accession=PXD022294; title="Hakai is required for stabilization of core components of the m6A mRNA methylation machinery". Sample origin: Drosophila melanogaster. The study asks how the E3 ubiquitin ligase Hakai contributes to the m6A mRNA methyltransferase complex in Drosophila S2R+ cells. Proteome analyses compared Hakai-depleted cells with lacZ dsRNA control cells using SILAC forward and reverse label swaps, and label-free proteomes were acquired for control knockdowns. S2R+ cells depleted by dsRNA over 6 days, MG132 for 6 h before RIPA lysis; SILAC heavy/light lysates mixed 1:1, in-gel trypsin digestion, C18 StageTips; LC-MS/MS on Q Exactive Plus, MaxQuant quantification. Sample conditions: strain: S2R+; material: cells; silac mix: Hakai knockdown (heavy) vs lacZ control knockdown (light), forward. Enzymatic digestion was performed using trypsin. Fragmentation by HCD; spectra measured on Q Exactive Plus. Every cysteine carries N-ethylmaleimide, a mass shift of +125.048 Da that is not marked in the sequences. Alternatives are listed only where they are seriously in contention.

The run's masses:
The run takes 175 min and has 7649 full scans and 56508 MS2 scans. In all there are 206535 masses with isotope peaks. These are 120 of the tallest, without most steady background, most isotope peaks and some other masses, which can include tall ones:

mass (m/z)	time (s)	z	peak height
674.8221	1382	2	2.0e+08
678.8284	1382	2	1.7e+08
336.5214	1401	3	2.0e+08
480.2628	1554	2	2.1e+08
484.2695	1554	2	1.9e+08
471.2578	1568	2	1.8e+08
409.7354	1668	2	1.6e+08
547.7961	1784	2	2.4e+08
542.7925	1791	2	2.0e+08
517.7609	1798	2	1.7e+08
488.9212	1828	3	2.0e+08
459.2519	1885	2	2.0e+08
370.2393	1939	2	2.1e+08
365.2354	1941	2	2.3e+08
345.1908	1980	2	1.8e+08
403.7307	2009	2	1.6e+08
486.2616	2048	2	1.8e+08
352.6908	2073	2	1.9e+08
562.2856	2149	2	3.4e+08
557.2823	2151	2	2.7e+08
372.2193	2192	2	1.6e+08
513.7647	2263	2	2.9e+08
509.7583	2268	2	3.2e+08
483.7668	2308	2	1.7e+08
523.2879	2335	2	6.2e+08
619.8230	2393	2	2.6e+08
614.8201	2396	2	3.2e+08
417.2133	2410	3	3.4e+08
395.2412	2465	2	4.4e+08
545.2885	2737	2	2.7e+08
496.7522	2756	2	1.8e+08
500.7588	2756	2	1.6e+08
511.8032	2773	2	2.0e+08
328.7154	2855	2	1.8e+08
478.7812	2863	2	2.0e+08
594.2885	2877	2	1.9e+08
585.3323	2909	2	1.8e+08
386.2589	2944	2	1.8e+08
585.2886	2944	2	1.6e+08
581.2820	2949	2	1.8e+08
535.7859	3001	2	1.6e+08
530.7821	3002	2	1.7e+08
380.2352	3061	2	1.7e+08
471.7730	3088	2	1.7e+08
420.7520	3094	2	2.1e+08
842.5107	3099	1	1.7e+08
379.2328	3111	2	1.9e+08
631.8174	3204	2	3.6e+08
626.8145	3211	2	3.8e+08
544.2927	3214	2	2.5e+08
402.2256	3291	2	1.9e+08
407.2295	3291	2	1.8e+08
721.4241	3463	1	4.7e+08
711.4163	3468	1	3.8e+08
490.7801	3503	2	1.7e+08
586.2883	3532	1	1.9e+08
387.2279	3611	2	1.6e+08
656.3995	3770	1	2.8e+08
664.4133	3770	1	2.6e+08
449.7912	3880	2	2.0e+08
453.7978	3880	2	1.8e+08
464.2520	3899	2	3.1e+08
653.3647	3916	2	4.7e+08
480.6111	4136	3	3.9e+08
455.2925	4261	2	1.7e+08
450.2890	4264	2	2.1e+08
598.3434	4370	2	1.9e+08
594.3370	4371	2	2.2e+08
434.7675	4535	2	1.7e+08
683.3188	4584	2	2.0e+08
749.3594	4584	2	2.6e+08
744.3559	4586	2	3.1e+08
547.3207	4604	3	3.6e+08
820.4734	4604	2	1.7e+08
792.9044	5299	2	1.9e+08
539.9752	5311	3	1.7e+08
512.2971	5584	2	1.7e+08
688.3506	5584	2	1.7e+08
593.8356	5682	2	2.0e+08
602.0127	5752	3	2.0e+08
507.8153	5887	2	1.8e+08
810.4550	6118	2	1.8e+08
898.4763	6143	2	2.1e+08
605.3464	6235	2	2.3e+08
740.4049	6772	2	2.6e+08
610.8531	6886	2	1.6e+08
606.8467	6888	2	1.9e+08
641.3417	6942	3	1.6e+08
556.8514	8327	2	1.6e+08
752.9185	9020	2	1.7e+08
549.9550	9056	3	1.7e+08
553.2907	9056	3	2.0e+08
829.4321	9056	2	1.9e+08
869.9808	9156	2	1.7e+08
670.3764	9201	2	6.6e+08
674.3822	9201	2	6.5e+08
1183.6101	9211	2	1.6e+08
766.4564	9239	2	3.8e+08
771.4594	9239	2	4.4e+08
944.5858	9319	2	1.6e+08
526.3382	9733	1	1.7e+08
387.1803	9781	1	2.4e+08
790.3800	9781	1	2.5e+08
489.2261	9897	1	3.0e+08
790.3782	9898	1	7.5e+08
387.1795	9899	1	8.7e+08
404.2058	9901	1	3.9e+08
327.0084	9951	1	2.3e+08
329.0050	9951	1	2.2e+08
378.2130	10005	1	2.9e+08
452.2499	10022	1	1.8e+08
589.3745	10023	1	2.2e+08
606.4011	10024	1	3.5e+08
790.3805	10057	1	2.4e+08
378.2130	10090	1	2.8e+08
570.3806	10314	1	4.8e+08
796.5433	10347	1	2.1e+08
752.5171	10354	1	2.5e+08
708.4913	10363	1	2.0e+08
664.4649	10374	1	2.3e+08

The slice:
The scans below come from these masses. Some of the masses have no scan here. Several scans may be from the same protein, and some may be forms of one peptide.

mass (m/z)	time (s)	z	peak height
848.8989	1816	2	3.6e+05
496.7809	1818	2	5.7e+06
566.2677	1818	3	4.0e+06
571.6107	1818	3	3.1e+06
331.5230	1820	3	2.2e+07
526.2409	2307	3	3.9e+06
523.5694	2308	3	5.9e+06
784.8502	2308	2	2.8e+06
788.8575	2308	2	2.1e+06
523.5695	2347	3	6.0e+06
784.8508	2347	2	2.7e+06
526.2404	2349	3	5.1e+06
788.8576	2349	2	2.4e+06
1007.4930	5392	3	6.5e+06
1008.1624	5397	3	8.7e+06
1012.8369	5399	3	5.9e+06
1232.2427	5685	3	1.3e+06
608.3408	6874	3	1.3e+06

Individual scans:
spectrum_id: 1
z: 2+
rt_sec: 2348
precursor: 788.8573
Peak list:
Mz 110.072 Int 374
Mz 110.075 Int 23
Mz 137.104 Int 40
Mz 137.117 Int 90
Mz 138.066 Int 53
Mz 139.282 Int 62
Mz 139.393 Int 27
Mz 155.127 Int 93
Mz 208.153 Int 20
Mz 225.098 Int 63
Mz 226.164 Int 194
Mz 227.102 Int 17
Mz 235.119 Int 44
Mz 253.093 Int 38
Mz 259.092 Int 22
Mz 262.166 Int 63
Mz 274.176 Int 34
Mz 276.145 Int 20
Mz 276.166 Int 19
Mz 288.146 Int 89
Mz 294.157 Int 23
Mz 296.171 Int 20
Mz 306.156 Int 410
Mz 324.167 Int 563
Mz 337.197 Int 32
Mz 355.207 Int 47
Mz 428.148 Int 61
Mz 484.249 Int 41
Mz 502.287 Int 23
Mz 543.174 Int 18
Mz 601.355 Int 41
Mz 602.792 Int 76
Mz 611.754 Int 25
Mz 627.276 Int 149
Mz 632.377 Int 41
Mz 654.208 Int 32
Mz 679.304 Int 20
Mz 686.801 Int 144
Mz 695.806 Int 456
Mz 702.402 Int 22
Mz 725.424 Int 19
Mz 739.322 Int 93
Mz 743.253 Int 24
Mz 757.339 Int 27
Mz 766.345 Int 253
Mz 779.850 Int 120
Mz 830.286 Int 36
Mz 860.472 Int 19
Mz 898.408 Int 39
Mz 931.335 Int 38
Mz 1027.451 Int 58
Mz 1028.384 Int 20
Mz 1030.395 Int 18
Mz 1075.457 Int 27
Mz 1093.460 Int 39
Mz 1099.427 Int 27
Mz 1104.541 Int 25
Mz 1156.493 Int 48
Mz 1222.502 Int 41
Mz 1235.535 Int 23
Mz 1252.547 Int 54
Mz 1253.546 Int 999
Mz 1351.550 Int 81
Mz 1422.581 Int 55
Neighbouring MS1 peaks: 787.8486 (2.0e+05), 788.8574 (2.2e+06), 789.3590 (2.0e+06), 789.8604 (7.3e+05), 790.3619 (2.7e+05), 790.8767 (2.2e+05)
Peak assignments: y1 +K[Label:13C(6)15N(2)] = 155.127; y2 +A = 226.164; y3 +E = 355.207; y4 +E = 484.249; y7 +CSV = 898.408; y8 +E = 1027.451; y9 +E = 1156.493; y10 +P = 1253.546; y10(2+) = 627.276; y11(2+) +H = 695.806; y12(2+) +S = 739.322; b3 +VSH = 324.167; b6 +PEE = 679.304; b9 +CSV = 1093.460; b10 +E = 1222.502; b10(2+) = 611.754; b11 +E = 1351.550; b12 +A = 1422.581; y1-H2O = 137.117; y2-H2O = 208.153; y3-H2O = 337.197; y10-H2O = 1235.535; y11-H2O(2+) = 686.801; b3-H2O = 306.156; b9-H2O = 1075.457; a3 = 296.171; parent-H2O(2+) = 779.850; int. SH = 225.098; int. PE = 227.102; int. HP = 235.119; int. EE = 259.092; imm H = 110.072
Suggested sequence: VSHPEECSVEEAK[Label:13C(6)15N(2)]
Probability correct: 0.99
From: LD02979p (RanBP3, Q9VCI7)

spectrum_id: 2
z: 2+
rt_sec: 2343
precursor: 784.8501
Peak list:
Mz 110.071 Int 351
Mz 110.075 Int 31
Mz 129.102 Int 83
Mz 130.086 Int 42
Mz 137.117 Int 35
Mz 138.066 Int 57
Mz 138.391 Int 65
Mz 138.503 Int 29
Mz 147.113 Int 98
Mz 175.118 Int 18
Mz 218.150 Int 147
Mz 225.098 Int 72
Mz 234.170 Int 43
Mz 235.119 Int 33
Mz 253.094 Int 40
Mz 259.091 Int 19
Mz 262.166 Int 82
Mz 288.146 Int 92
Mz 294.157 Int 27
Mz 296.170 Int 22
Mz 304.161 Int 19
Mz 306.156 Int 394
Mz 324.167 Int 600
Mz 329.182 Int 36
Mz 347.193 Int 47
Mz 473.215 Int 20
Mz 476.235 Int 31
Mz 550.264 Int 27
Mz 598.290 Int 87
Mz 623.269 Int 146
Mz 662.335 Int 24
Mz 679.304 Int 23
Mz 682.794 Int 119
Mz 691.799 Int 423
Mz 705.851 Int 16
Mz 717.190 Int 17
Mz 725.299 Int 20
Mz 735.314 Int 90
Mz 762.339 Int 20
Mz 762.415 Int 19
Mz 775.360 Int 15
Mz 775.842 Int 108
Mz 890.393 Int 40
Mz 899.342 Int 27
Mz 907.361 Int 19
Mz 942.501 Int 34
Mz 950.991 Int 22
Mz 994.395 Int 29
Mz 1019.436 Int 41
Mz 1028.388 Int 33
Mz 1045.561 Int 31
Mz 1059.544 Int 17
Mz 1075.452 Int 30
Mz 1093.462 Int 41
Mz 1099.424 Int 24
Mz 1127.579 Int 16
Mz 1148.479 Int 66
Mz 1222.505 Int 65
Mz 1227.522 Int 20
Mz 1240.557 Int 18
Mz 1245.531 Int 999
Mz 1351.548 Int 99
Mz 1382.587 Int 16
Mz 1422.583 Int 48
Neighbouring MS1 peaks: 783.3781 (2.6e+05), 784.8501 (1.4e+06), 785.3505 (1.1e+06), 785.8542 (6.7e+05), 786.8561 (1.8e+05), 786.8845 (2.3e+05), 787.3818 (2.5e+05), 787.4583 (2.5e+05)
Compared with scan 1, the neutral mass is about 8.01 Da lighter. The peaks in common include that scan's b3, b6, b9, b10, b11 and b12. Shifted by that mass: that scan's y1 to 147.113, y2 to 218.150, y3 to 347.193, y4 to 476.235, y7 to 890.393.
Peak assignments: y1 +K = 147.113; y2 +A = 218.150; y3 +E = 347.193; y4 +E = 476.235; y6 +SV = 662.335; y7 +C = 890.393; y8 +E = 1019.436; y9 +E = 1148.479; y10 +P = 1245.531; y10(2+) = 623.269; y11 +H = 1382.587; y11(2+) = 691.799; y12(2+) +S = 735.314; b3 +VSH = 324.167; b5 +PE = 550.264; b6 +E = 679.304; b7 +C = 907.361; b8 +S = 994.395; b9 +V = 1093.462; b10 +E = 1222.505; b11 +E = 1351.548; b12 +A = 1422.583; y1-H2O = 129.102; y1-NH3 = 130.086; y3-H2O = 329.182; y10-H2O = 1227.522; y11-H2O(2+) = 682.794; b3-H2O = 306.156; b9-H2O = 1075.452; a3 = 296.170; parent-H2O(2+) = 775.842; int. SH = 225.098; int. HP = 235.119; int. EE = 259.091; imm H = 110.071
Suggested sequence: VSHPEECSVEEAK
Probability correct: 0.99
From: LD02979p (RanBP3, Q9VCI7)

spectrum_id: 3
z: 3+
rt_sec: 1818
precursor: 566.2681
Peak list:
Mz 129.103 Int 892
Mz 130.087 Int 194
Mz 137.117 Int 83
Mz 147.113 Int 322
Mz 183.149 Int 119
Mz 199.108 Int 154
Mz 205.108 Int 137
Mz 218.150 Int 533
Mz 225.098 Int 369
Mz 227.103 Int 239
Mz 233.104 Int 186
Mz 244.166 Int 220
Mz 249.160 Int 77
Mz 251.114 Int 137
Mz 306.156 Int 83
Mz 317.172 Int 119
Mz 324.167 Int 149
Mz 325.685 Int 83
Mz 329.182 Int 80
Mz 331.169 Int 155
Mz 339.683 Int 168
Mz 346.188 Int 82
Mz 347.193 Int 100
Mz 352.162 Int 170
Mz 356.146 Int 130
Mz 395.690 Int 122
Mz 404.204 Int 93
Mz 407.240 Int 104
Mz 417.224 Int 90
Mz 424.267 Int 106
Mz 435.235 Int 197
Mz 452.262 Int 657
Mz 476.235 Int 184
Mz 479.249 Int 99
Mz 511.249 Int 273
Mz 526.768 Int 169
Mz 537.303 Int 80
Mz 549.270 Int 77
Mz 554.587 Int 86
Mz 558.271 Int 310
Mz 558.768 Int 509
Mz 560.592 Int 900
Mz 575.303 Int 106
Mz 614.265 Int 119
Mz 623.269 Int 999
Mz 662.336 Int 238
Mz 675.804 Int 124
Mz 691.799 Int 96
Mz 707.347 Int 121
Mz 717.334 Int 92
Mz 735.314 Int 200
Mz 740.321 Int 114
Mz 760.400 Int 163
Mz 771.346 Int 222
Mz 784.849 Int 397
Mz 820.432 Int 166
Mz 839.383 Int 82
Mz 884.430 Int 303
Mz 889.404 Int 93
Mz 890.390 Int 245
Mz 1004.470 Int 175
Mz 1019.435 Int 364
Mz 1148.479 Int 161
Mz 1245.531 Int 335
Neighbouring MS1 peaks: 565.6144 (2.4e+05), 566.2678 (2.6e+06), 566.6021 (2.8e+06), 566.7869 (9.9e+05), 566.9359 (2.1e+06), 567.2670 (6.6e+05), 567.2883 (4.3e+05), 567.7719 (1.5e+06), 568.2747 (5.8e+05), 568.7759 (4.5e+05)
Relative to scan 2, this peptide measures about 128.10 Da heavier. Recurring here: scan 2's y6, y7, y8, y9, y10, y10(2+), y11(2+) and y12(2+). Shifted by that mass: scan 2's b3 to 452.262 (b4 here).
Peak assignments: y1 +K = 147.113; y2 +A = 218.150; y3 +E = 347.193; y4 +E = 476.235; y5 +V = 575.303; y6 +S = 662.336; y7 +C = 890.390; y8 +E = 1019.435; y9 +E = 1148.479; y10 +P = 1245.531; y10(2+) = 623.269; y11(2+) +H = 691.799; y12(2+) +S = 735.314; y13(2+) +V = 784.849; b4 = 452.262; b6(2+) +PE = 339.683; b7(2+) +E = 404.204; b11(2+) = 675.804; b12(2+) +E = 740.321; y1-H2O = 129.103; y1-NH3 = 130.087; y3-H2O = 329.182; y10-H2O(2+) = 614.265; b4-NH3 = 435.235; b6-NH3(2+) = 331.169; b7-NH3(2+) = 395.690; a4 = 424.267; parent-NH3(3+) = 560.592; int. PE-CO = 199.108; int. SH = 225.098; int. PE = 227.103; int. VSH-H2O = 306.156; int. VSH = 324.167; int. PEE = 356.146
Suggested sequence: KVSHPEECSVEEAK
Probability correct: 0.99
From: LD02979p (RanBP3, Q9VCI7)

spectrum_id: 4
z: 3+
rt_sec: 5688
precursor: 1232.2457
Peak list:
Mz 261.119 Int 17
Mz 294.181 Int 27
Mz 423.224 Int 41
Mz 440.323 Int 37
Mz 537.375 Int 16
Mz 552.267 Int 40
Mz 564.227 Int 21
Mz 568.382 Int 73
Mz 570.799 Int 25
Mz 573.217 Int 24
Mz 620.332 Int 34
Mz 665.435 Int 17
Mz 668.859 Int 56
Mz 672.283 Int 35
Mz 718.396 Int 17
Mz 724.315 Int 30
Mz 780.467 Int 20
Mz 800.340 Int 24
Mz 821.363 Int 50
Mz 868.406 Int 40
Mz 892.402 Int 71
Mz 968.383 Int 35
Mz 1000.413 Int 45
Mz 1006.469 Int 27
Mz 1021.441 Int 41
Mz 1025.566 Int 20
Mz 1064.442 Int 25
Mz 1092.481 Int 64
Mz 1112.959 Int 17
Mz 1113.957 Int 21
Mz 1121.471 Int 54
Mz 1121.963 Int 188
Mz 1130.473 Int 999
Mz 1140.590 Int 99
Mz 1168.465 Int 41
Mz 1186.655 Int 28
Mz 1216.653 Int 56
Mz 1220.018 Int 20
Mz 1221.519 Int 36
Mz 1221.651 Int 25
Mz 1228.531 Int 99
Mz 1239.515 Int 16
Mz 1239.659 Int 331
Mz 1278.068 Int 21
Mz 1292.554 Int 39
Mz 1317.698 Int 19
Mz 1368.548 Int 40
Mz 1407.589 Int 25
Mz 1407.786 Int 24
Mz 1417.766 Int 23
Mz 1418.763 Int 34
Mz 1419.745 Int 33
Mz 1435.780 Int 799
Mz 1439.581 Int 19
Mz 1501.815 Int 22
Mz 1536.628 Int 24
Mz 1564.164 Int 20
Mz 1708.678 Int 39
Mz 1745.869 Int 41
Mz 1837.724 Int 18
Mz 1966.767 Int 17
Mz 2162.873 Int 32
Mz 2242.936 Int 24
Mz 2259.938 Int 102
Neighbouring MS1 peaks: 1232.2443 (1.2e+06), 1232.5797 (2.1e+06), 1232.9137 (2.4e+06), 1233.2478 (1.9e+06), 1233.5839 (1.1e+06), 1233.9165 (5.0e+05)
Peak assignments: y2 +QN = 261.119; y5 +STD = 564.227; y7 +KE = 821.363; y8 +A = 892.402; y9 +E = 1021.441; y10 +A = 1092.481; y11 +E = 1221.519; y12 +A = 1292.554; y13 +D = 1407.589; y14 +E = 1536.628; y16 +GD = 1708.678; y17 +E = 1837.724; y18 +E = 1966.767; y20 +PV = 2162.873; y21 +P = 2259.938; y21(2+) = 1130.473; y23(2+) +PV = 1228.531; y24(2+) +V = 1278.068; y30(2+) = 1564.164; b4 = 440.323; b5 +Q = 568.382; b6 +P = 665.435; b7 +D = 780.467; b10 +SSA = 1025.566; b11 +D = 1140.590; b11(2+) = 570.799; b12 +V = 1239.659; b12(2+) = 620.332; b13(2+) +P = 668.859; b14 +V = 1435.780; b14(2+) = 718.396; y21-H2O(2+) = 1121.471; y21-NH3(2+) = 1121.963; y23-NH3(2+) = 1220.018; b12-H2O = 1221.651; b14-H2O = 1417.766; b14-NH3 = 1418.763; a14 = 1407.786; int. PVP = 294.181; int. PPVE = 423.224; int. PPVEE = 552.267; int. PDSSAD = 573.217
Suggested sequence: KVIVQPDSSADVPVPPVEEGDEDAEAEAKESTDQN
Probability correct: 0.99
From: LD02979p (RanBP3, Q9VCI7)

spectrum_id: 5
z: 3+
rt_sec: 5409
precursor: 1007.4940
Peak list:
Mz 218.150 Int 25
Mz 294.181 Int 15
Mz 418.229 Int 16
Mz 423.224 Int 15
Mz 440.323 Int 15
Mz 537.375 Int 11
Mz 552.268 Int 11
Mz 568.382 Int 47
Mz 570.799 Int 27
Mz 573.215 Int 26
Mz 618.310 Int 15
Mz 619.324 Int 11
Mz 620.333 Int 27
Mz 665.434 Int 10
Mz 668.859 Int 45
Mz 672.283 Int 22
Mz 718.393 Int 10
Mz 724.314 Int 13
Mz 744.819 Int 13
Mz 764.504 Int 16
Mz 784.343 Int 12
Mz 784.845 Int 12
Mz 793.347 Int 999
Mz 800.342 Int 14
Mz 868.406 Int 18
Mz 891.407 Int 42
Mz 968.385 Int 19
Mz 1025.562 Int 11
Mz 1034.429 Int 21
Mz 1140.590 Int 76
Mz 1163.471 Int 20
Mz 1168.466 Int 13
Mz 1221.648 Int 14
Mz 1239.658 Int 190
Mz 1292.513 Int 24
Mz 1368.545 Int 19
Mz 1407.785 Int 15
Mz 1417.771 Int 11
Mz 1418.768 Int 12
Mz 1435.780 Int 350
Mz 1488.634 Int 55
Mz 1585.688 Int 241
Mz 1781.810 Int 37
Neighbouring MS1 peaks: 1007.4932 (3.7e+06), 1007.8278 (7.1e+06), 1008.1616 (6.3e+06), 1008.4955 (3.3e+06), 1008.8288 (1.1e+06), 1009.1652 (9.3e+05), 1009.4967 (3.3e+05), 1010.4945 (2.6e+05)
Relative to scan 4, this peptide measures about 674.26 Da lighter. Shared peaks include that scan's b10, b11, b11(2+), b12, b12(2+), b13(2+), b14 and b14(2+). Moved by the same mass: scan 4's y8 to 218.150 (y2 here), y10 to 418.229 (y4 here), y12 to 618.310 (y6 here), y16 to 1034.429 (y10 here), y17 to 1163.471 (y11 here).
Peak assignments: y2 +AK = 218.150; y4 +AE = 418.229; y6 +AE = 618.310; y10 = 1034.429; y11 +E = 1163.471; y12 +E = 1292.513; y14 +PV = 1488.634; y14(2+) = 744.819; y15 +P = 1585.688; y15(2+) = 793.347; y17 +PV = 1781.810; y17(2+) = 891.407; b4 = 440.323; b5 +Q = 568.382; b6 +P = 665.434; b10 = 1025.562; b11 +D = 1140.590; b11(2+) = 570.799; b12 +V = 1239.658; b12(2+) = 620.333; b13(2+) +P = 668.859; b14 +V = 1435.780; b14(2+) = 718.393; y15-H2O(2+) = 784.343; b12-H2O = 1221.648; b14-H2O = 1417.771; a14 = 1407.785; int. PVP = 294.181; int. PPVE = 423.224; int. PPVEE = 552.268; int. PDSSAD = 573.215; y15-H2O(2+)+i = 784.845; b14-H2O+i = 1418.768
Suggested sequence: KVIVQPDSSADVPVPPVEEGDEDAEAEAK
Probability correct: 0.99
From: LD02979p (RanBP3, Q9VCI7)

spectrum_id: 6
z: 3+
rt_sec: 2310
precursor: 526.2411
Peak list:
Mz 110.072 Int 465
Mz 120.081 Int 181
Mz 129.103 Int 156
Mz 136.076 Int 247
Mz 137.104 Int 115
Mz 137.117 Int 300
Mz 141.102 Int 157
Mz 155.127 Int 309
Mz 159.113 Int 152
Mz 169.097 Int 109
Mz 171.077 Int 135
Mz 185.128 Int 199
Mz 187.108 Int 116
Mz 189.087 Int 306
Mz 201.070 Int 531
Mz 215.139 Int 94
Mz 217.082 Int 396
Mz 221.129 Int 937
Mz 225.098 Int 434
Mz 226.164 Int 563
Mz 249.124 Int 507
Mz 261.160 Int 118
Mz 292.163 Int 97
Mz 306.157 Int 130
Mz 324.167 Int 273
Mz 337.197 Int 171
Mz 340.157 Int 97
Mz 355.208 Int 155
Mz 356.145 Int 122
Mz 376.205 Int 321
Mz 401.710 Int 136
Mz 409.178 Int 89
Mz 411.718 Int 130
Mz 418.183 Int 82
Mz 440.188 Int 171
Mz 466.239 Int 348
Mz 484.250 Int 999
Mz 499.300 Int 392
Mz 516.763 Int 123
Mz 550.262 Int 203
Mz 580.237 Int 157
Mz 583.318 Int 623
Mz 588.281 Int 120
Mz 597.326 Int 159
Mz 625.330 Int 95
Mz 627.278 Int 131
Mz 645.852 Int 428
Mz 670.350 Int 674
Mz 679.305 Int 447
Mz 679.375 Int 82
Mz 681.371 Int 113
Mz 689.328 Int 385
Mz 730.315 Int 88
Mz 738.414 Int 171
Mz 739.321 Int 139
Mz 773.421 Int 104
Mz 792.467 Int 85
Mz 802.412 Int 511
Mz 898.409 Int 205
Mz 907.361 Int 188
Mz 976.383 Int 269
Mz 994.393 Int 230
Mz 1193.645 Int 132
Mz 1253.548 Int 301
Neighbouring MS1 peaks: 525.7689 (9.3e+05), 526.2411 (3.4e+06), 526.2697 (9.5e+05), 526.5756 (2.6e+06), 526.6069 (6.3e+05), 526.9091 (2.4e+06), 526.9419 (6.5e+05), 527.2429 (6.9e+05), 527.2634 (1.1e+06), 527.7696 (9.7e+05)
Same neutral mass as scan 1, in a different charge state. Shared peaks include scan 1's y1, y2, y3, y4, y7, y10, y10(2+) and y12(2+).
Peak assignments: y1 +K[Label:13C(6)15N(2)] = 155.127; y2 +A = 226.164; y3 +E = 355.208; y4 +E = 484.250; y5 +V = 583.318; y5(2+) = 292.163; y6 +S = 670.350; y7 +C = 898.409; y10 +PEE = 1253.548; y10(2+) = 627.278; y12(2+) +SH = 739.321; b2 +VS = 187.108; b3 +H = 324.167; b5 +PE = 550.262; b6 +E = 679.305; b6(2+) = 340.157; b7 +C = 907.361; b8 +S = 994.393; y1-H2O = 137.117; y3-H2O = 337.197; y4-H2O = 466.239; y12-H2O(2+) = 730.315; b2-H2O = 169.097; b3-H2O = 306.157; b8-H2O = 976.383; a2 = 159.113; int. SH = 225.098; int. PEE = 356.145; imm H = 110.072
Suggested sequence: VSHPEECSVEEAK[Label:13C(6)15N(2)]
Probability correct: 0.99
From: LD02979p (RanBP3, Q9VCI7)

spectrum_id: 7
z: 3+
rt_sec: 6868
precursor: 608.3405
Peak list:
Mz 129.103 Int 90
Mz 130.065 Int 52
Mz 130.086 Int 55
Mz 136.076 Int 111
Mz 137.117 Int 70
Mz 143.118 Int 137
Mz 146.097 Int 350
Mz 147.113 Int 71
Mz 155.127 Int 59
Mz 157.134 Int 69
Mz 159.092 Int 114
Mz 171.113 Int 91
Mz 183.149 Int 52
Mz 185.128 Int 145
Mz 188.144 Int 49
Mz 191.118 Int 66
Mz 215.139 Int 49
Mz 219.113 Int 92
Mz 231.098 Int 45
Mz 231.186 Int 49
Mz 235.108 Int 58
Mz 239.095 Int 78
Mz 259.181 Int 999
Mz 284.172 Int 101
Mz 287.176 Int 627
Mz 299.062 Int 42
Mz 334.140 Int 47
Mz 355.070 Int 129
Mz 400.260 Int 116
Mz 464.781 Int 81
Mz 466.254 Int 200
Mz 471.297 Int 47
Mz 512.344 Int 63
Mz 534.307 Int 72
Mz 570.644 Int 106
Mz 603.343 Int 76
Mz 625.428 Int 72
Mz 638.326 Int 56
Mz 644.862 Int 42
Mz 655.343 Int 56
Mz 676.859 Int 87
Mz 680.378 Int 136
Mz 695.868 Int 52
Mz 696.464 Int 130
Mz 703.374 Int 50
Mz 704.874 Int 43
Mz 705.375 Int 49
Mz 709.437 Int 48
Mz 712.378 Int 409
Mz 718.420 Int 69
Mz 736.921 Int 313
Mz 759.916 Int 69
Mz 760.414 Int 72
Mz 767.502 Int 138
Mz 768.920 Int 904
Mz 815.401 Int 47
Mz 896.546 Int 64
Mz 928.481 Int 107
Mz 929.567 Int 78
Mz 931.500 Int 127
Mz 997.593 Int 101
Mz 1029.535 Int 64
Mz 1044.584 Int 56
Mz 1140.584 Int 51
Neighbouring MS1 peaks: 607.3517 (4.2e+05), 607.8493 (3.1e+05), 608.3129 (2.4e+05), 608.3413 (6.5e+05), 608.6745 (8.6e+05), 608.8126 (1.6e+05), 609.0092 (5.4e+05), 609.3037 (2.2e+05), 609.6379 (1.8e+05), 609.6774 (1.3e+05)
Peak assignments: y1 +K = 147.113; y2 +H = 284.172; y6 = 709.437; y11(2+) = 603.343; y12(2+) +M[Oxidation] = 676.859; y13(2+) +A = 712.378; y14(2+) +L = 768.920; b2 +[Delta:H(2)C(2)]-IF = 287.176; b3 +L = 400.260; b4 +A = 471.297; y1-H2O = 129.103; y1-NH3 = 130.086; y12-CH4SO(2+) = 644.862; y13-CH4SO(2+) = 680.378; y13-H2O(2+) = 703.374; y14-CH4SO(2+) = 736.921; y14-H2O(2+) = 759.916; y14-NH3(2+) = 760.414; b13-H2O(2+) = 704.874; a2 = 259.181; int. LA-CO = 157.134; int. LA = 185.128; b13-H2O(2+)+i = 705.375
Suggested sequence: [Delta:H(2)C(2)]-IFLAM[Oxidation]GRPADIAQLHK
Probability correct: 0.30
Close rivals: other (0.70)
From: LD02979p (RanBP3, Q9VCI7), if the peptide is right

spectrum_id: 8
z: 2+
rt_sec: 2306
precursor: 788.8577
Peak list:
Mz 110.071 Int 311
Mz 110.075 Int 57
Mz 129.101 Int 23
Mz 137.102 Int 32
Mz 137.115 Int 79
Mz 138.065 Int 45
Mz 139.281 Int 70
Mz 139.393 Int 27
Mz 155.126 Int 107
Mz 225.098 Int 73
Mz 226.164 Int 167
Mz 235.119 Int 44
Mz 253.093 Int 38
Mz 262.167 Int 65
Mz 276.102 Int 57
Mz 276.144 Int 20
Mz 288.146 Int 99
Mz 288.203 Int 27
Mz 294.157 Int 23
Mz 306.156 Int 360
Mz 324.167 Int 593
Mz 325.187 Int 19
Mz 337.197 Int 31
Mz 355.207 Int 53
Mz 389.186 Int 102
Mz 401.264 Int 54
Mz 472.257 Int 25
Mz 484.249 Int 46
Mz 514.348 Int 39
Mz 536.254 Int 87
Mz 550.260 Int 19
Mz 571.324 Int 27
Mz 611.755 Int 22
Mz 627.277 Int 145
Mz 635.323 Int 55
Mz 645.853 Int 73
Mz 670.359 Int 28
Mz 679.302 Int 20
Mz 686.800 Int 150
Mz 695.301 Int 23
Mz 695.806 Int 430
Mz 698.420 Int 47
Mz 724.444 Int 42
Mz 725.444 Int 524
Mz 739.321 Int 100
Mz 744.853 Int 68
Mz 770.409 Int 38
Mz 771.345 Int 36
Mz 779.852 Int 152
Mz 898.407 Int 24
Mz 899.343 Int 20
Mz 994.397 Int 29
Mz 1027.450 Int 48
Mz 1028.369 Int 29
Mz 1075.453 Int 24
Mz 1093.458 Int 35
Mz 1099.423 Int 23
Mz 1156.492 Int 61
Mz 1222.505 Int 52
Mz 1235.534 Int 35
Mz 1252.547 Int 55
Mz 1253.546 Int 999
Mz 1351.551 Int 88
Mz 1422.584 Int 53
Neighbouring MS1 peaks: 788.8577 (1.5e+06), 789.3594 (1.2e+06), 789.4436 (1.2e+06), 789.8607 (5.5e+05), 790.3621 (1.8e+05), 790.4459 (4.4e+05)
The same neutral mass as scan 6, in a different charge state and at about the same time. Recurring here: that scan's y1, y2, y3, y4, y7, y10, y10(2+) and y12(2+).
Peak assignments: y1 +K[Label:13C(6)15N(2)] = 155.126; y2 +A = 226.164; y3 +E = 355.207; y4 +E = 484.249; y7 +CSV = 898.407; y8 +E = 1027.450; y9 +E = 1156.492; y10 +P = 1253.546; y10(2+) = 627.277; y11(2+) +H = 695.806; y12(2+) +S = 739.321; b3 +VSH = 324.167; b5 +PE = 550.260; b6 +E = 679.302; b8 +CS = 994.397; b9 +V = 1093.458; b10 +E = 1222.505; b10(2+) = 611.755; b11 +E = 1351.551; b12 +A = 1422.584; y1-H2O = 137.115; y3-H2O = 337.197; y10-H2O = 1235.534; y11-H2O(2+) = 686.800; b3-H2O = 306.156; b9-H2O = 1075.453; parent-H2O(2+) = 779.852; int. SH = 225.098; int. HP = 235.119; imm H = 110.071
Suggested sequence: VSHPEECSVEEAK[Label:13C(6)15N(2)]
Probability correct: 0.99
From: LD02979p (RanBP3, Q9VCI7)

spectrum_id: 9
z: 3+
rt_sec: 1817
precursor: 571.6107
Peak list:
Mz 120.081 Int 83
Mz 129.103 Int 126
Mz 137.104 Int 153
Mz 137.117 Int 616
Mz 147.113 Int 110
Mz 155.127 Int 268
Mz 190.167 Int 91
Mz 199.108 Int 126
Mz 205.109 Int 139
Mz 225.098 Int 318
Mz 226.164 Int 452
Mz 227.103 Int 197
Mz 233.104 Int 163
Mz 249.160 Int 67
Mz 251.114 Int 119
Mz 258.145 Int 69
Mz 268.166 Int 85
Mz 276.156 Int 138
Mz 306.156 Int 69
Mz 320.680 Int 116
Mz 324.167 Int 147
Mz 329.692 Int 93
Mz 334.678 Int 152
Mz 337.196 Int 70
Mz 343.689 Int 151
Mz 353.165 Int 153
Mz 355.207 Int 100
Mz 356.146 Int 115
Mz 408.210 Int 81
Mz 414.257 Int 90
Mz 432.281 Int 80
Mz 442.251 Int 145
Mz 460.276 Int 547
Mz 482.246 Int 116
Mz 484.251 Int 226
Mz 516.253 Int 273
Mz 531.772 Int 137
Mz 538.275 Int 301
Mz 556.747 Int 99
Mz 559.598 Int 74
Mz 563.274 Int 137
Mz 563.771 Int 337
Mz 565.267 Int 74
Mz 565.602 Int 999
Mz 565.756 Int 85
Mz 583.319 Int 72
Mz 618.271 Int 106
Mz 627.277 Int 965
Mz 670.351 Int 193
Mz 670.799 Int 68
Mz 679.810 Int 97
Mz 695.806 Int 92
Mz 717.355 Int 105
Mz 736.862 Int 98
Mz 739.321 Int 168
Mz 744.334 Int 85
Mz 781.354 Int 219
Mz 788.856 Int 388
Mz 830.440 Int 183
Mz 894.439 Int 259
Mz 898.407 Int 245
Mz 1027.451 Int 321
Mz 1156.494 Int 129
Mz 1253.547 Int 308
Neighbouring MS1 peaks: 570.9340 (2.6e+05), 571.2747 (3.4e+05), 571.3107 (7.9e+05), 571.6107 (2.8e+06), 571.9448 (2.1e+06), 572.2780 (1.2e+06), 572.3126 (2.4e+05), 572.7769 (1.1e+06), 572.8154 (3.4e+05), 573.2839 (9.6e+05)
Compared with scan 6, the neutral mass is about 136.11 Da heavier. The peaks in common include that scan's y3, y4, y5, y6, y7, y10, y10(2+) and y12(2+). Moved by the same mass, divided by the ion's charge: scan 6's b3 to 460.276 (b4 here), b6(2+) to 408.210 (b7(2+) here).
Peak assignments: y1 +K[Label:13C(6)15N(2)] = 155.127; y2 +A = 226.164; y3 +E = 355.207; y4 +E = 484.251; y5 +V = 583.319; y6 +S = 670.351; y7 +C = 898.407; y8 +E = 1027.451; y9 +E = 1156.494; y10 +P = 1253.547; y10(2+) = 627.277; y11(2+) +H = 695.806; y12(2+) +S = 739.321; y13(2+) +V = 788.856; b4 = 460.276; b6(2+) +PE = 343.689; b7(2+) +E = 408.210; b9(2+) +CS = 565.756; b11(2+) +VE = 679.810; b12(2+) +E = 744.334; y1-H2O = 137.117; y3-H2O = 337.196; y10-H2O(2+) = 618.271; b9-H2O(2+) = 556.747; b11-H2O(2+) = 670.799; a4 = 432.281; parent-H2O(3+) = 565.602; int. PE-CO = 199.108; int. SH = 225.098; int. PE = 227.103; int. VSH-H2O = 306.156; int. VSH = 324.167; int. PEE = 356.146
Suggested sequence: K[Label:13C(6)15N(2)]VSHPEECSVEEAK[Label:13C(6)15N(2)]
Probability correct: 0.99
From: LD02979p (RanBP3, Q9VCI7)

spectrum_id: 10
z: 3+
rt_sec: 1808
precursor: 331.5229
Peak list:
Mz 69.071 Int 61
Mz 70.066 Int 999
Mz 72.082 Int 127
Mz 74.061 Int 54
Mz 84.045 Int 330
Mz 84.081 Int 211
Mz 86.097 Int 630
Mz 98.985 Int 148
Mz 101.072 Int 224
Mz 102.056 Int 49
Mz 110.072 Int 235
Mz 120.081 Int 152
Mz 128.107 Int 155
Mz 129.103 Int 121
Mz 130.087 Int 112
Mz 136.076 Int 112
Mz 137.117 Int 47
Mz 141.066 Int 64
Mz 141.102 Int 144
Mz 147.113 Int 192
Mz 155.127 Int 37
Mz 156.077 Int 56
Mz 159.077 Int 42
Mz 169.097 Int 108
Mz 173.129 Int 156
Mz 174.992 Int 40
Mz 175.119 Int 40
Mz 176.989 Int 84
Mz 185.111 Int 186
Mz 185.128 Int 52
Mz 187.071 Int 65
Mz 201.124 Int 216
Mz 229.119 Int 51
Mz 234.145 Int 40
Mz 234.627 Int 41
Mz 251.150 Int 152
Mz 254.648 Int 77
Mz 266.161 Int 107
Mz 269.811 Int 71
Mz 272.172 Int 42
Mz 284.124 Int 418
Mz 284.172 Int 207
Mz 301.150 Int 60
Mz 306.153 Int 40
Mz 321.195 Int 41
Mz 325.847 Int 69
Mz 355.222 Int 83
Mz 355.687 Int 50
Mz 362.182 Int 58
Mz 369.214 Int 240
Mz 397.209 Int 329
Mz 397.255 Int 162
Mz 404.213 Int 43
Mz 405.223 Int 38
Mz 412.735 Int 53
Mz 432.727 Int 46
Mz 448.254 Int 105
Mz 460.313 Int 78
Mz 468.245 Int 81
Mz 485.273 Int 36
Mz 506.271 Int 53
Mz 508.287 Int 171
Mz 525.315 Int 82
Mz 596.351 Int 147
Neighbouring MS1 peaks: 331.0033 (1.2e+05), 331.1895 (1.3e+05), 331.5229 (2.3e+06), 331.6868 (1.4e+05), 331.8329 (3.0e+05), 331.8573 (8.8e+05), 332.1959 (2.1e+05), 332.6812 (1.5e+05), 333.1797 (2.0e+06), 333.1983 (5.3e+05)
Peak assignments: y1 +K = 147.113; y1(2+) = 74.061; y2 +H = 284.172; y3 +L = 397.255; y4 +Q = 525.315; y5 +A = 596.351; y6(2+) +I = 355.222; y7(2+) +D = 412.735; y8(2+) +A = 448.254; b2 +PA = 169.097; b3 +D = 284.124; b4 +I = 397.209; b5 +A = 468.245; y1-H2O = 129.103; y1-NH3 = 130.087; y2-H2O = 266.161; y4-NH3 = 508.287; y4-NH3(2+) = 254.648; a2 = 141.102; a4 = 369.214; parent-NH3(3+) = 325.847; int. AD-CO = 159.077; int. IA = 185.128; int. AD = 187.071; int. DI-CO = 201.124; int. DI = 229.119; int. LH = 251.150; imm P = 70.066; imm Q-NH3 = 84.045; imm K-NH3 = 84.081; imm L/I = 86.097; imm Q = 101.072; imm H = 110.072
Suggested sequence: PADIAQLHK
Probability correct: 0.99
From: LD02979p (RanBP3, Q9VCI7)

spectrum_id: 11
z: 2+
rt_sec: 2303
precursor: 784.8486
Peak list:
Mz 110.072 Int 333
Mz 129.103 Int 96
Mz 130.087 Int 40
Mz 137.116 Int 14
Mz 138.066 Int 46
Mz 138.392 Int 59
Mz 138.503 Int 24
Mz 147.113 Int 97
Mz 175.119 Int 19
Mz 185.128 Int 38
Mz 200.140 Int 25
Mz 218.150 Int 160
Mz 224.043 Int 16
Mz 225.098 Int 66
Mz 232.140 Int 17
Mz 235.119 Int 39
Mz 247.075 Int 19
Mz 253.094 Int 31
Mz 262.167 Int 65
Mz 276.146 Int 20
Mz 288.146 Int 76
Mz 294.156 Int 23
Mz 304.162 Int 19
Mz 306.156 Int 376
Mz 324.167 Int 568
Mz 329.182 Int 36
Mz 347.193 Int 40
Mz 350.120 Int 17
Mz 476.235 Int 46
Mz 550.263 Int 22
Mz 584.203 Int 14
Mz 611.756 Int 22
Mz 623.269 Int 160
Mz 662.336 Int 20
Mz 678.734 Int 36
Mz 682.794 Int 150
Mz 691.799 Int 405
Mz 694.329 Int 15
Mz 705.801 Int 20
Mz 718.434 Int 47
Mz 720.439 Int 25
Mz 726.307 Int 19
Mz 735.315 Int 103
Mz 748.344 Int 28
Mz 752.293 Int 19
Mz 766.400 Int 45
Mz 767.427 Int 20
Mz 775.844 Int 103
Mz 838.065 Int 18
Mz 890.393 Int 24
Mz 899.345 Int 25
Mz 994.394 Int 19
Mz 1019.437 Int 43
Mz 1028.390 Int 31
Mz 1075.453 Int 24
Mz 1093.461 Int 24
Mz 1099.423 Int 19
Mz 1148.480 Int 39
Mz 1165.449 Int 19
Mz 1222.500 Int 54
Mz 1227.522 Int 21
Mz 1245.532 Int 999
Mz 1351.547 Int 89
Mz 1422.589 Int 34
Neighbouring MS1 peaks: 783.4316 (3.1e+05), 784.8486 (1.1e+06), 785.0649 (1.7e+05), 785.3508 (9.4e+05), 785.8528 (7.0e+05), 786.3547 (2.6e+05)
The same precursor as scan 2. Shared peaks include that scan's y6, y7, y8, y9, y10, y10(2+), y11(2+) and y12(2+).
Peak assignments: y1 +K = 147.113; y2 +A = 218.150; y3 +E = 347.193; y4 +E = 476.235; y6 +SV = 662.336; y7 +C = 890.393; y8 +E = 1019.437; y9 +E = 1148.480; y10 +P = 1245.532; y10(2+) = 623.269; y11(2+) +H = 691.799; y12(2+) +S = 735.315; b3 +VSH = 324.167; b5 +PE = 550.263; b8 +ECS = 994.394; b9 +V = 1093.461; b10 +E = 1222.500; b10(2+) = 611.756; b11 +E = 1351.547; b12 +A = 1422.589; y1-H2O = 129.103; y1-NH3 = 130.087; y2-H2O = 200.140; y3-H2O = 329.182; y10-H2O = 1227.522; y11-H2O(2+) = 682.794; y12-H2O(2+) = 726.307; b3-H2O = 306.156; b9-H2O = 1075.453; parent-H2O(2+) = 775.844; int. SH = 225.098; int. HP = 235.119; int. PEEC = 584.203; imm H = 110.072
Suggested sequence: VSHPEECSVEEAK
Probability correct: 0.99
From: LD02979p (RanBP3, Q9VCI7)

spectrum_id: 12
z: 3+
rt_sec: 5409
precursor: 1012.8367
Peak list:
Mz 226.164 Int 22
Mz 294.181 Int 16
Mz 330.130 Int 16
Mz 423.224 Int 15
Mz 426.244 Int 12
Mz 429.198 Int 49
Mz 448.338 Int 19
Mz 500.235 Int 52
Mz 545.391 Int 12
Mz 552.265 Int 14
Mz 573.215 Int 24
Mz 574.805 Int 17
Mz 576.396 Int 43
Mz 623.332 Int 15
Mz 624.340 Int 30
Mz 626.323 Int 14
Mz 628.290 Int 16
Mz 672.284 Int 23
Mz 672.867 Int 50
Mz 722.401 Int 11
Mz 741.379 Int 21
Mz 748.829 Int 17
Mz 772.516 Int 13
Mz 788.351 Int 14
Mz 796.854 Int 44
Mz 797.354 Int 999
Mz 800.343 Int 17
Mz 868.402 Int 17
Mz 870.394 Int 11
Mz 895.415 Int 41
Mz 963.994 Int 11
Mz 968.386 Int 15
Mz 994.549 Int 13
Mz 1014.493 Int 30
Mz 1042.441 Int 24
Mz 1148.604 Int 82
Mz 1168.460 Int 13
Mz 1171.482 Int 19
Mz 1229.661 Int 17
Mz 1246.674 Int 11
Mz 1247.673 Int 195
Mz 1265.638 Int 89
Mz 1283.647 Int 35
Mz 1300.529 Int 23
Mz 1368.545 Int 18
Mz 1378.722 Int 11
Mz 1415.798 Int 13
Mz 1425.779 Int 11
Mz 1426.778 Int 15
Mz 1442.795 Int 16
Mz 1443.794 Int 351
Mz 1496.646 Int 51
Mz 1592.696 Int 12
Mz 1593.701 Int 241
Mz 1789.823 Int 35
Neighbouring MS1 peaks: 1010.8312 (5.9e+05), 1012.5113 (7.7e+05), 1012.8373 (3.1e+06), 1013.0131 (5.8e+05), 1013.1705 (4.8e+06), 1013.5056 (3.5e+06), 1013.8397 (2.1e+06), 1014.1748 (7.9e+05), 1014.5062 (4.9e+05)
Peak assignments: y2 +AK[Label:13C(6)15N(2)] = 226.164; y4 +AE = 426.244; y6 +AE = 626.323; y8 +ED = 870.394; y10 +GD = 1042.441; y11 +E = 1171.482; y12 +E = 1300.529; y14 +PV = 1496.646; y14(2+) = 748.829; y15 +P = 1593.701; y15(2+) = 797.354; y17 +PV = 1789.823; y17(2+) = 895.415; b4 = 448.338; b5 +Q = 576.396; b11 = 1148.604; b11(2+) = 574.805; b12 +V = 1247.673; b12(2+) = 624.340; b13(2+) +P = 672.867; b14 +V = 1443.794; b14(2+) = 722.401; y9-NH3 = 968.386; y15-H2O(2+) = 788.351; b12-H2O = 1229.661; b14-H2O = 1425.779; b14-NH3 = 1426.778; a14 = 1415.798; int. PVP = 294.181; int. EAE = 330.130; int. PPVE = 423.224; int. PPVEE = 552.265; int. PDSSAD = 573.215
Suggested sequence: K[Label:13C(6)15N(2)]VIVQPDSSADVPVPPVEEGDEDAEAEAK[Label:13C(6)15N(2)]
Probability correct: 0.99
From: LD02979p (RanBP3, Q9VCI7)

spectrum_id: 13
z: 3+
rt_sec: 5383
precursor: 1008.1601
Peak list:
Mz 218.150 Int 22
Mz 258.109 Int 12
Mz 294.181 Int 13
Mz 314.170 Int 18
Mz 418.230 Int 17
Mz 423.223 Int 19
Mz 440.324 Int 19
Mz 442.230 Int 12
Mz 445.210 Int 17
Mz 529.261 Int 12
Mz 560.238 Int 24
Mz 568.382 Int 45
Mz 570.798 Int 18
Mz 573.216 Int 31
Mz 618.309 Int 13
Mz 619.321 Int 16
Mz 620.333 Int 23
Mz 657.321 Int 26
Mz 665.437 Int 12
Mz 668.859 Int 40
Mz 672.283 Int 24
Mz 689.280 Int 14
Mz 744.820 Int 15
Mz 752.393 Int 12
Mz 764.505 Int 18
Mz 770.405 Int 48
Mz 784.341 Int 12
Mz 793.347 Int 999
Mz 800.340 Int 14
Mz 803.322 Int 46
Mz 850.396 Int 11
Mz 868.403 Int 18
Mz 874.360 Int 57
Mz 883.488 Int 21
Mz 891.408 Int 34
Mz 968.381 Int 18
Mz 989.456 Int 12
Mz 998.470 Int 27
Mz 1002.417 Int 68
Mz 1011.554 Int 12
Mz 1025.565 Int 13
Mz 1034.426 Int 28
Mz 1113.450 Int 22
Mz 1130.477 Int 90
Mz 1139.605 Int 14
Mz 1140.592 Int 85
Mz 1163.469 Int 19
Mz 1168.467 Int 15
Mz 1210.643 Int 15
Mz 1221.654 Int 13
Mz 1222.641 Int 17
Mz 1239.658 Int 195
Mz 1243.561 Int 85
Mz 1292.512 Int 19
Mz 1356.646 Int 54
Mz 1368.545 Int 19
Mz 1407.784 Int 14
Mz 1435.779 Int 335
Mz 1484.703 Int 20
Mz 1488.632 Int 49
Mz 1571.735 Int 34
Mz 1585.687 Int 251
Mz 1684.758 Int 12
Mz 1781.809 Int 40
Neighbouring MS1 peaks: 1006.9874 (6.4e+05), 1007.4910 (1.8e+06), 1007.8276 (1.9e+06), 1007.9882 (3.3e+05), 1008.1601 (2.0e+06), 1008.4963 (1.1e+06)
Peak assignments: y2 +AK = 218.150; y4 +AE = 418.230; y6 +AE = 618.309; y10 = 1034.426; y11 +E = 1163.469; y12 +E = 1292.512; y14 +PV = 1488.632; y14(2+) = 744.820; y15 +P = 1585.687; y15(2+) = 793.347; y16 +V = 1684.758; y17 +P = 1781.809; y17(2+) = 891.408; b4 = 440.324; b5 +Q = 568.382; b6 +P = 665.437; b10 = 1025.565; b11 +D = 1140.592; b11(2+) = 570.798; b12 +V = 1239.658; b12(2+) = 620.333; b13(2+) +P = 668.859; b14 +V = 1435.779; y5-H2O = 529.261; y15-H2O(2+) = 784.341; y19-H2O(2+) = 989.456; b12-H2O = 1221.654; b12-NH3 = 1222.641; a14 = 1407.784; int. PVP = 294.181; int. PPVE = 423.223; int. PDSSAD = 573.216
Suggested sequence: KVIVQPDSSADVPVPPVEEGDEDAEAEAK picked at isotope +2
Probability correct: 0.99
From: LD02979p (RanBP3, Q9VCI7)

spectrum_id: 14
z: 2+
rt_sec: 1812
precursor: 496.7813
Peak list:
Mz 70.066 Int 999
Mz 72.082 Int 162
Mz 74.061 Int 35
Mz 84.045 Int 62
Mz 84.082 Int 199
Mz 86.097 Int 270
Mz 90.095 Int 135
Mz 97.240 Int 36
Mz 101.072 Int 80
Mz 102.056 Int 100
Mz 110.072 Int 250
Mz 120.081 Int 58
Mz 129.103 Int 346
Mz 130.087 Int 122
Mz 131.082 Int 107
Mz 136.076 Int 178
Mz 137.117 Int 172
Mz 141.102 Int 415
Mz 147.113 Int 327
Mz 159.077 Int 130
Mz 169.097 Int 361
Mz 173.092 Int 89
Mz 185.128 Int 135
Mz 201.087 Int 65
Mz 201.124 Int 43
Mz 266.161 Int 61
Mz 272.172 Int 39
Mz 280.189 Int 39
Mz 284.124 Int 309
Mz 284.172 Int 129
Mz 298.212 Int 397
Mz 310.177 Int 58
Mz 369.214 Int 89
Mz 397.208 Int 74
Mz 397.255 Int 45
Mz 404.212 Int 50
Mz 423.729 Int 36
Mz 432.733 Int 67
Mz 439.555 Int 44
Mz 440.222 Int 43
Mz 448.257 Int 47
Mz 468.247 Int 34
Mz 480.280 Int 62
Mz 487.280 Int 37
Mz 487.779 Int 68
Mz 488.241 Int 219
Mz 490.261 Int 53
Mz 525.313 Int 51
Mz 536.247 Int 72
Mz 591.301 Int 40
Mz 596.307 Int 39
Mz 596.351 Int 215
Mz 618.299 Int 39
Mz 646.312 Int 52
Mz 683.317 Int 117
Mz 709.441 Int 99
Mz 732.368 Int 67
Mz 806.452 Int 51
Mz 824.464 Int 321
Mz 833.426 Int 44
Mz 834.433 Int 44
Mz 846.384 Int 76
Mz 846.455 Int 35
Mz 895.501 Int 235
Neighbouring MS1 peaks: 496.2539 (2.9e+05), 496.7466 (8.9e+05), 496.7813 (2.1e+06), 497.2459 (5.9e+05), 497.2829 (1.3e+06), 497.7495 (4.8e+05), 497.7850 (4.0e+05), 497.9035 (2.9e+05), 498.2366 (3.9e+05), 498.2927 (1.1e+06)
The same neutral mass as scan 10, at another charge and at about the same time. Shared peaks include scan 10's b4, b5, y1, y2, y3, y4, y5 and y8(2+).
Peak assignments: y1 +K = 147.113; y2 +H = 284.172; y3 +L = 397.255; y4 +Q = 525.313; y5 +A = 596.351; y6 +I = 709.441; y7 +D = 824.464; y8 +A = 895.501; y8(2+) = 448.257; b2 +PA = 169.097; b3 +D = 284.124; b4 +I = 397.208; b5 +A = 468.247; b6 +Q = 596.307; b8 +LH = 846.455; b8(2+) = 423.729; y1-H2O = 129.103; y1-NH3 = 130.087; y2-H2O = 266.161; y7-H2O = 806.452; a2 = 141.102; a4 = 369.214; parent-H2O(2+) = 487.779; int. IA = 185.128; imm P = 70.066; imm Q-NH3 = 84.045; imm K-NH3 = 84.082; imm L/I = 86.097; imm Q = 101.072; imm H = 110.072
Suggested sequence: PADIAQLHK
Probability correct: 0.99
From: LD02979p (RanBP3, Q9VCI7)

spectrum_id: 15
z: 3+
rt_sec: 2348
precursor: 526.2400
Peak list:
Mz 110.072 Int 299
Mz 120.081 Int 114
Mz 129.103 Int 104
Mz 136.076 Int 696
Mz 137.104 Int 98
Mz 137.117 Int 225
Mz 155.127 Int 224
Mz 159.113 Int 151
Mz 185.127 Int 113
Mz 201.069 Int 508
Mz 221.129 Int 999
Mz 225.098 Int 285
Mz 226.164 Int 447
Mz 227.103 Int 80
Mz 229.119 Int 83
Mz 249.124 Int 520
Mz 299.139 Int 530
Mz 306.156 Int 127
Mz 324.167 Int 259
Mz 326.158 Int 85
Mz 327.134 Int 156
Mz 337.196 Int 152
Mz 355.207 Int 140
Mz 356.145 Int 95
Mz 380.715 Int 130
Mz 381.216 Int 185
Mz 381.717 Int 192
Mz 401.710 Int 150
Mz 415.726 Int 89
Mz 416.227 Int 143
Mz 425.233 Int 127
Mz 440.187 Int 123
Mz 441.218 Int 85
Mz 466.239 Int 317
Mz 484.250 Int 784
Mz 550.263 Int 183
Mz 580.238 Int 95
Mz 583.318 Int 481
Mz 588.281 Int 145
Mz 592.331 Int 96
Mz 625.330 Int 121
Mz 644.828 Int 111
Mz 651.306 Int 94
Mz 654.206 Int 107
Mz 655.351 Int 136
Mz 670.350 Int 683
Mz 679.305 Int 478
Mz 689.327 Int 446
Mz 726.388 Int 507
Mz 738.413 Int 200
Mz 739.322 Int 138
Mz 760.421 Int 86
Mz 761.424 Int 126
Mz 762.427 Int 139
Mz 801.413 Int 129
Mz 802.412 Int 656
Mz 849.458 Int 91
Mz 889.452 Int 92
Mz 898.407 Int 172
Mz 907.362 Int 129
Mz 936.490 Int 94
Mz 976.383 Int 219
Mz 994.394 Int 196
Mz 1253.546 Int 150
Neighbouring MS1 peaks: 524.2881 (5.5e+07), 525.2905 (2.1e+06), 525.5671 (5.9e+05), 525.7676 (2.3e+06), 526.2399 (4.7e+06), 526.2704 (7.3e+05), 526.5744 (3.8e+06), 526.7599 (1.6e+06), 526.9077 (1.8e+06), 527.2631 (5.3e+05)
The same neutral mass as scan 1, at another charge and at about the same time. Shared peaks include scan 1's b6, y1, y2, y3, y4, y7, y10 and y12(2+).
Peak assignments: y1 +K[Label:13C(6)15N(2)] = 155.127; y2 +A = 226.164; y3 +E = 355.207; y4 +E = 484.250; y5 +V = 583.318; y6 +S = 670.350; y7 +C = 898.407; y10 +PEE = 1253.546; y12(2+) +SH = 739.322; b3 +VSH = 324.167; b5 +PE = 550.263; b6 +E = 679.305; b7 +C = 907.362; b8 +S = 994.394; y1-H2O = 137.117; y3-H2O = 337.196; y4-H2O = 466.239; b3-H2O = 306.156; b8-H2O = 976.383; a2 = 159.113; a6 = 651.306; int. PEE = 356.145; imm H = 110.072
Suggested sequence: VSHPEECSVEEAK[Label:13C(6)15N(2)]
Probability correct: 0.99
From: LD02979p (RanBP3, Q9VCI7)

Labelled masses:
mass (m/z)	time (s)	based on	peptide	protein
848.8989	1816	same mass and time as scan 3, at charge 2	KVSHPEECSVEEAK	RanBP3
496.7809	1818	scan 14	PADIAQLHK	RanBP3
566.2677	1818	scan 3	KVSHPEECSVEEAK	RanBP3
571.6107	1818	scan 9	K[Label:13C(6)15N(2)]VSHPEECSVEEAK[Label:13C(6)15N(2)]	RanBP3
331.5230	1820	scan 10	PADIAQLHK	RanBP3
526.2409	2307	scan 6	VSHPEECSVEEAK[Label:13C(6)15N(2)]	RanBP3
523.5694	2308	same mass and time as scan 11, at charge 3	VSHPEECSVEEAK	RanBP3
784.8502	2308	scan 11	VSHPEECSVEEAK	RanBP3
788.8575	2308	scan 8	VSHPEECSVEEAK[Label:13C(6)15N(2)]	RanBP3
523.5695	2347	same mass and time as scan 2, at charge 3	VSHPEECSVEEAK	RanBP3
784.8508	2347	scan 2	VSHPEECSVEEAK	RanBP3
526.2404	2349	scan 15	VSHPEECSVEEAK[Label:13C(6)15N(2)]	RanBP3
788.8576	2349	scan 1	VSHPEECSVEEAK[Label:13C(6)15N(2)]	RanBP3
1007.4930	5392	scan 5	KVIVQPDSSADVPVPPVEEGDEDAEAEAK	RanBP3
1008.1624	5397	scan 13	KVIVQPDSSADVPVPPVEEGDEDAEAEAK picked at isotope +2	RanBP3
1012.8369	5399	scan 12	K[Label:13C(6)15N(2)]VIVQPDSSADVPVPPVEEGDEDAEAEAK[Label:13C(6)15N(2)]	RanBP3
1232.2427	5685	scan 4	KVIVQPDSSADVPVPPVEEGDEDAEAEAKESTDQN	RanBP3
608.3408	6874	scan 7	[Delta:H(2)C(2)]-IFLAM[Oxidation]GRPADIAQLHK (only a guess)	RanBP3, if the peptide is right

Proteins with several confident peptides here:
- Scans 1, 2, 3, 4, 5, 6, 8, 9, 10, 11, 12, 13, 14 and 15: 5 peptides of LD02979p (RanBP3, Q9VCI7). These scans cover residues 338-346, 356-369 and 415-449 of its 449 residues. Scan 7 may belong here too.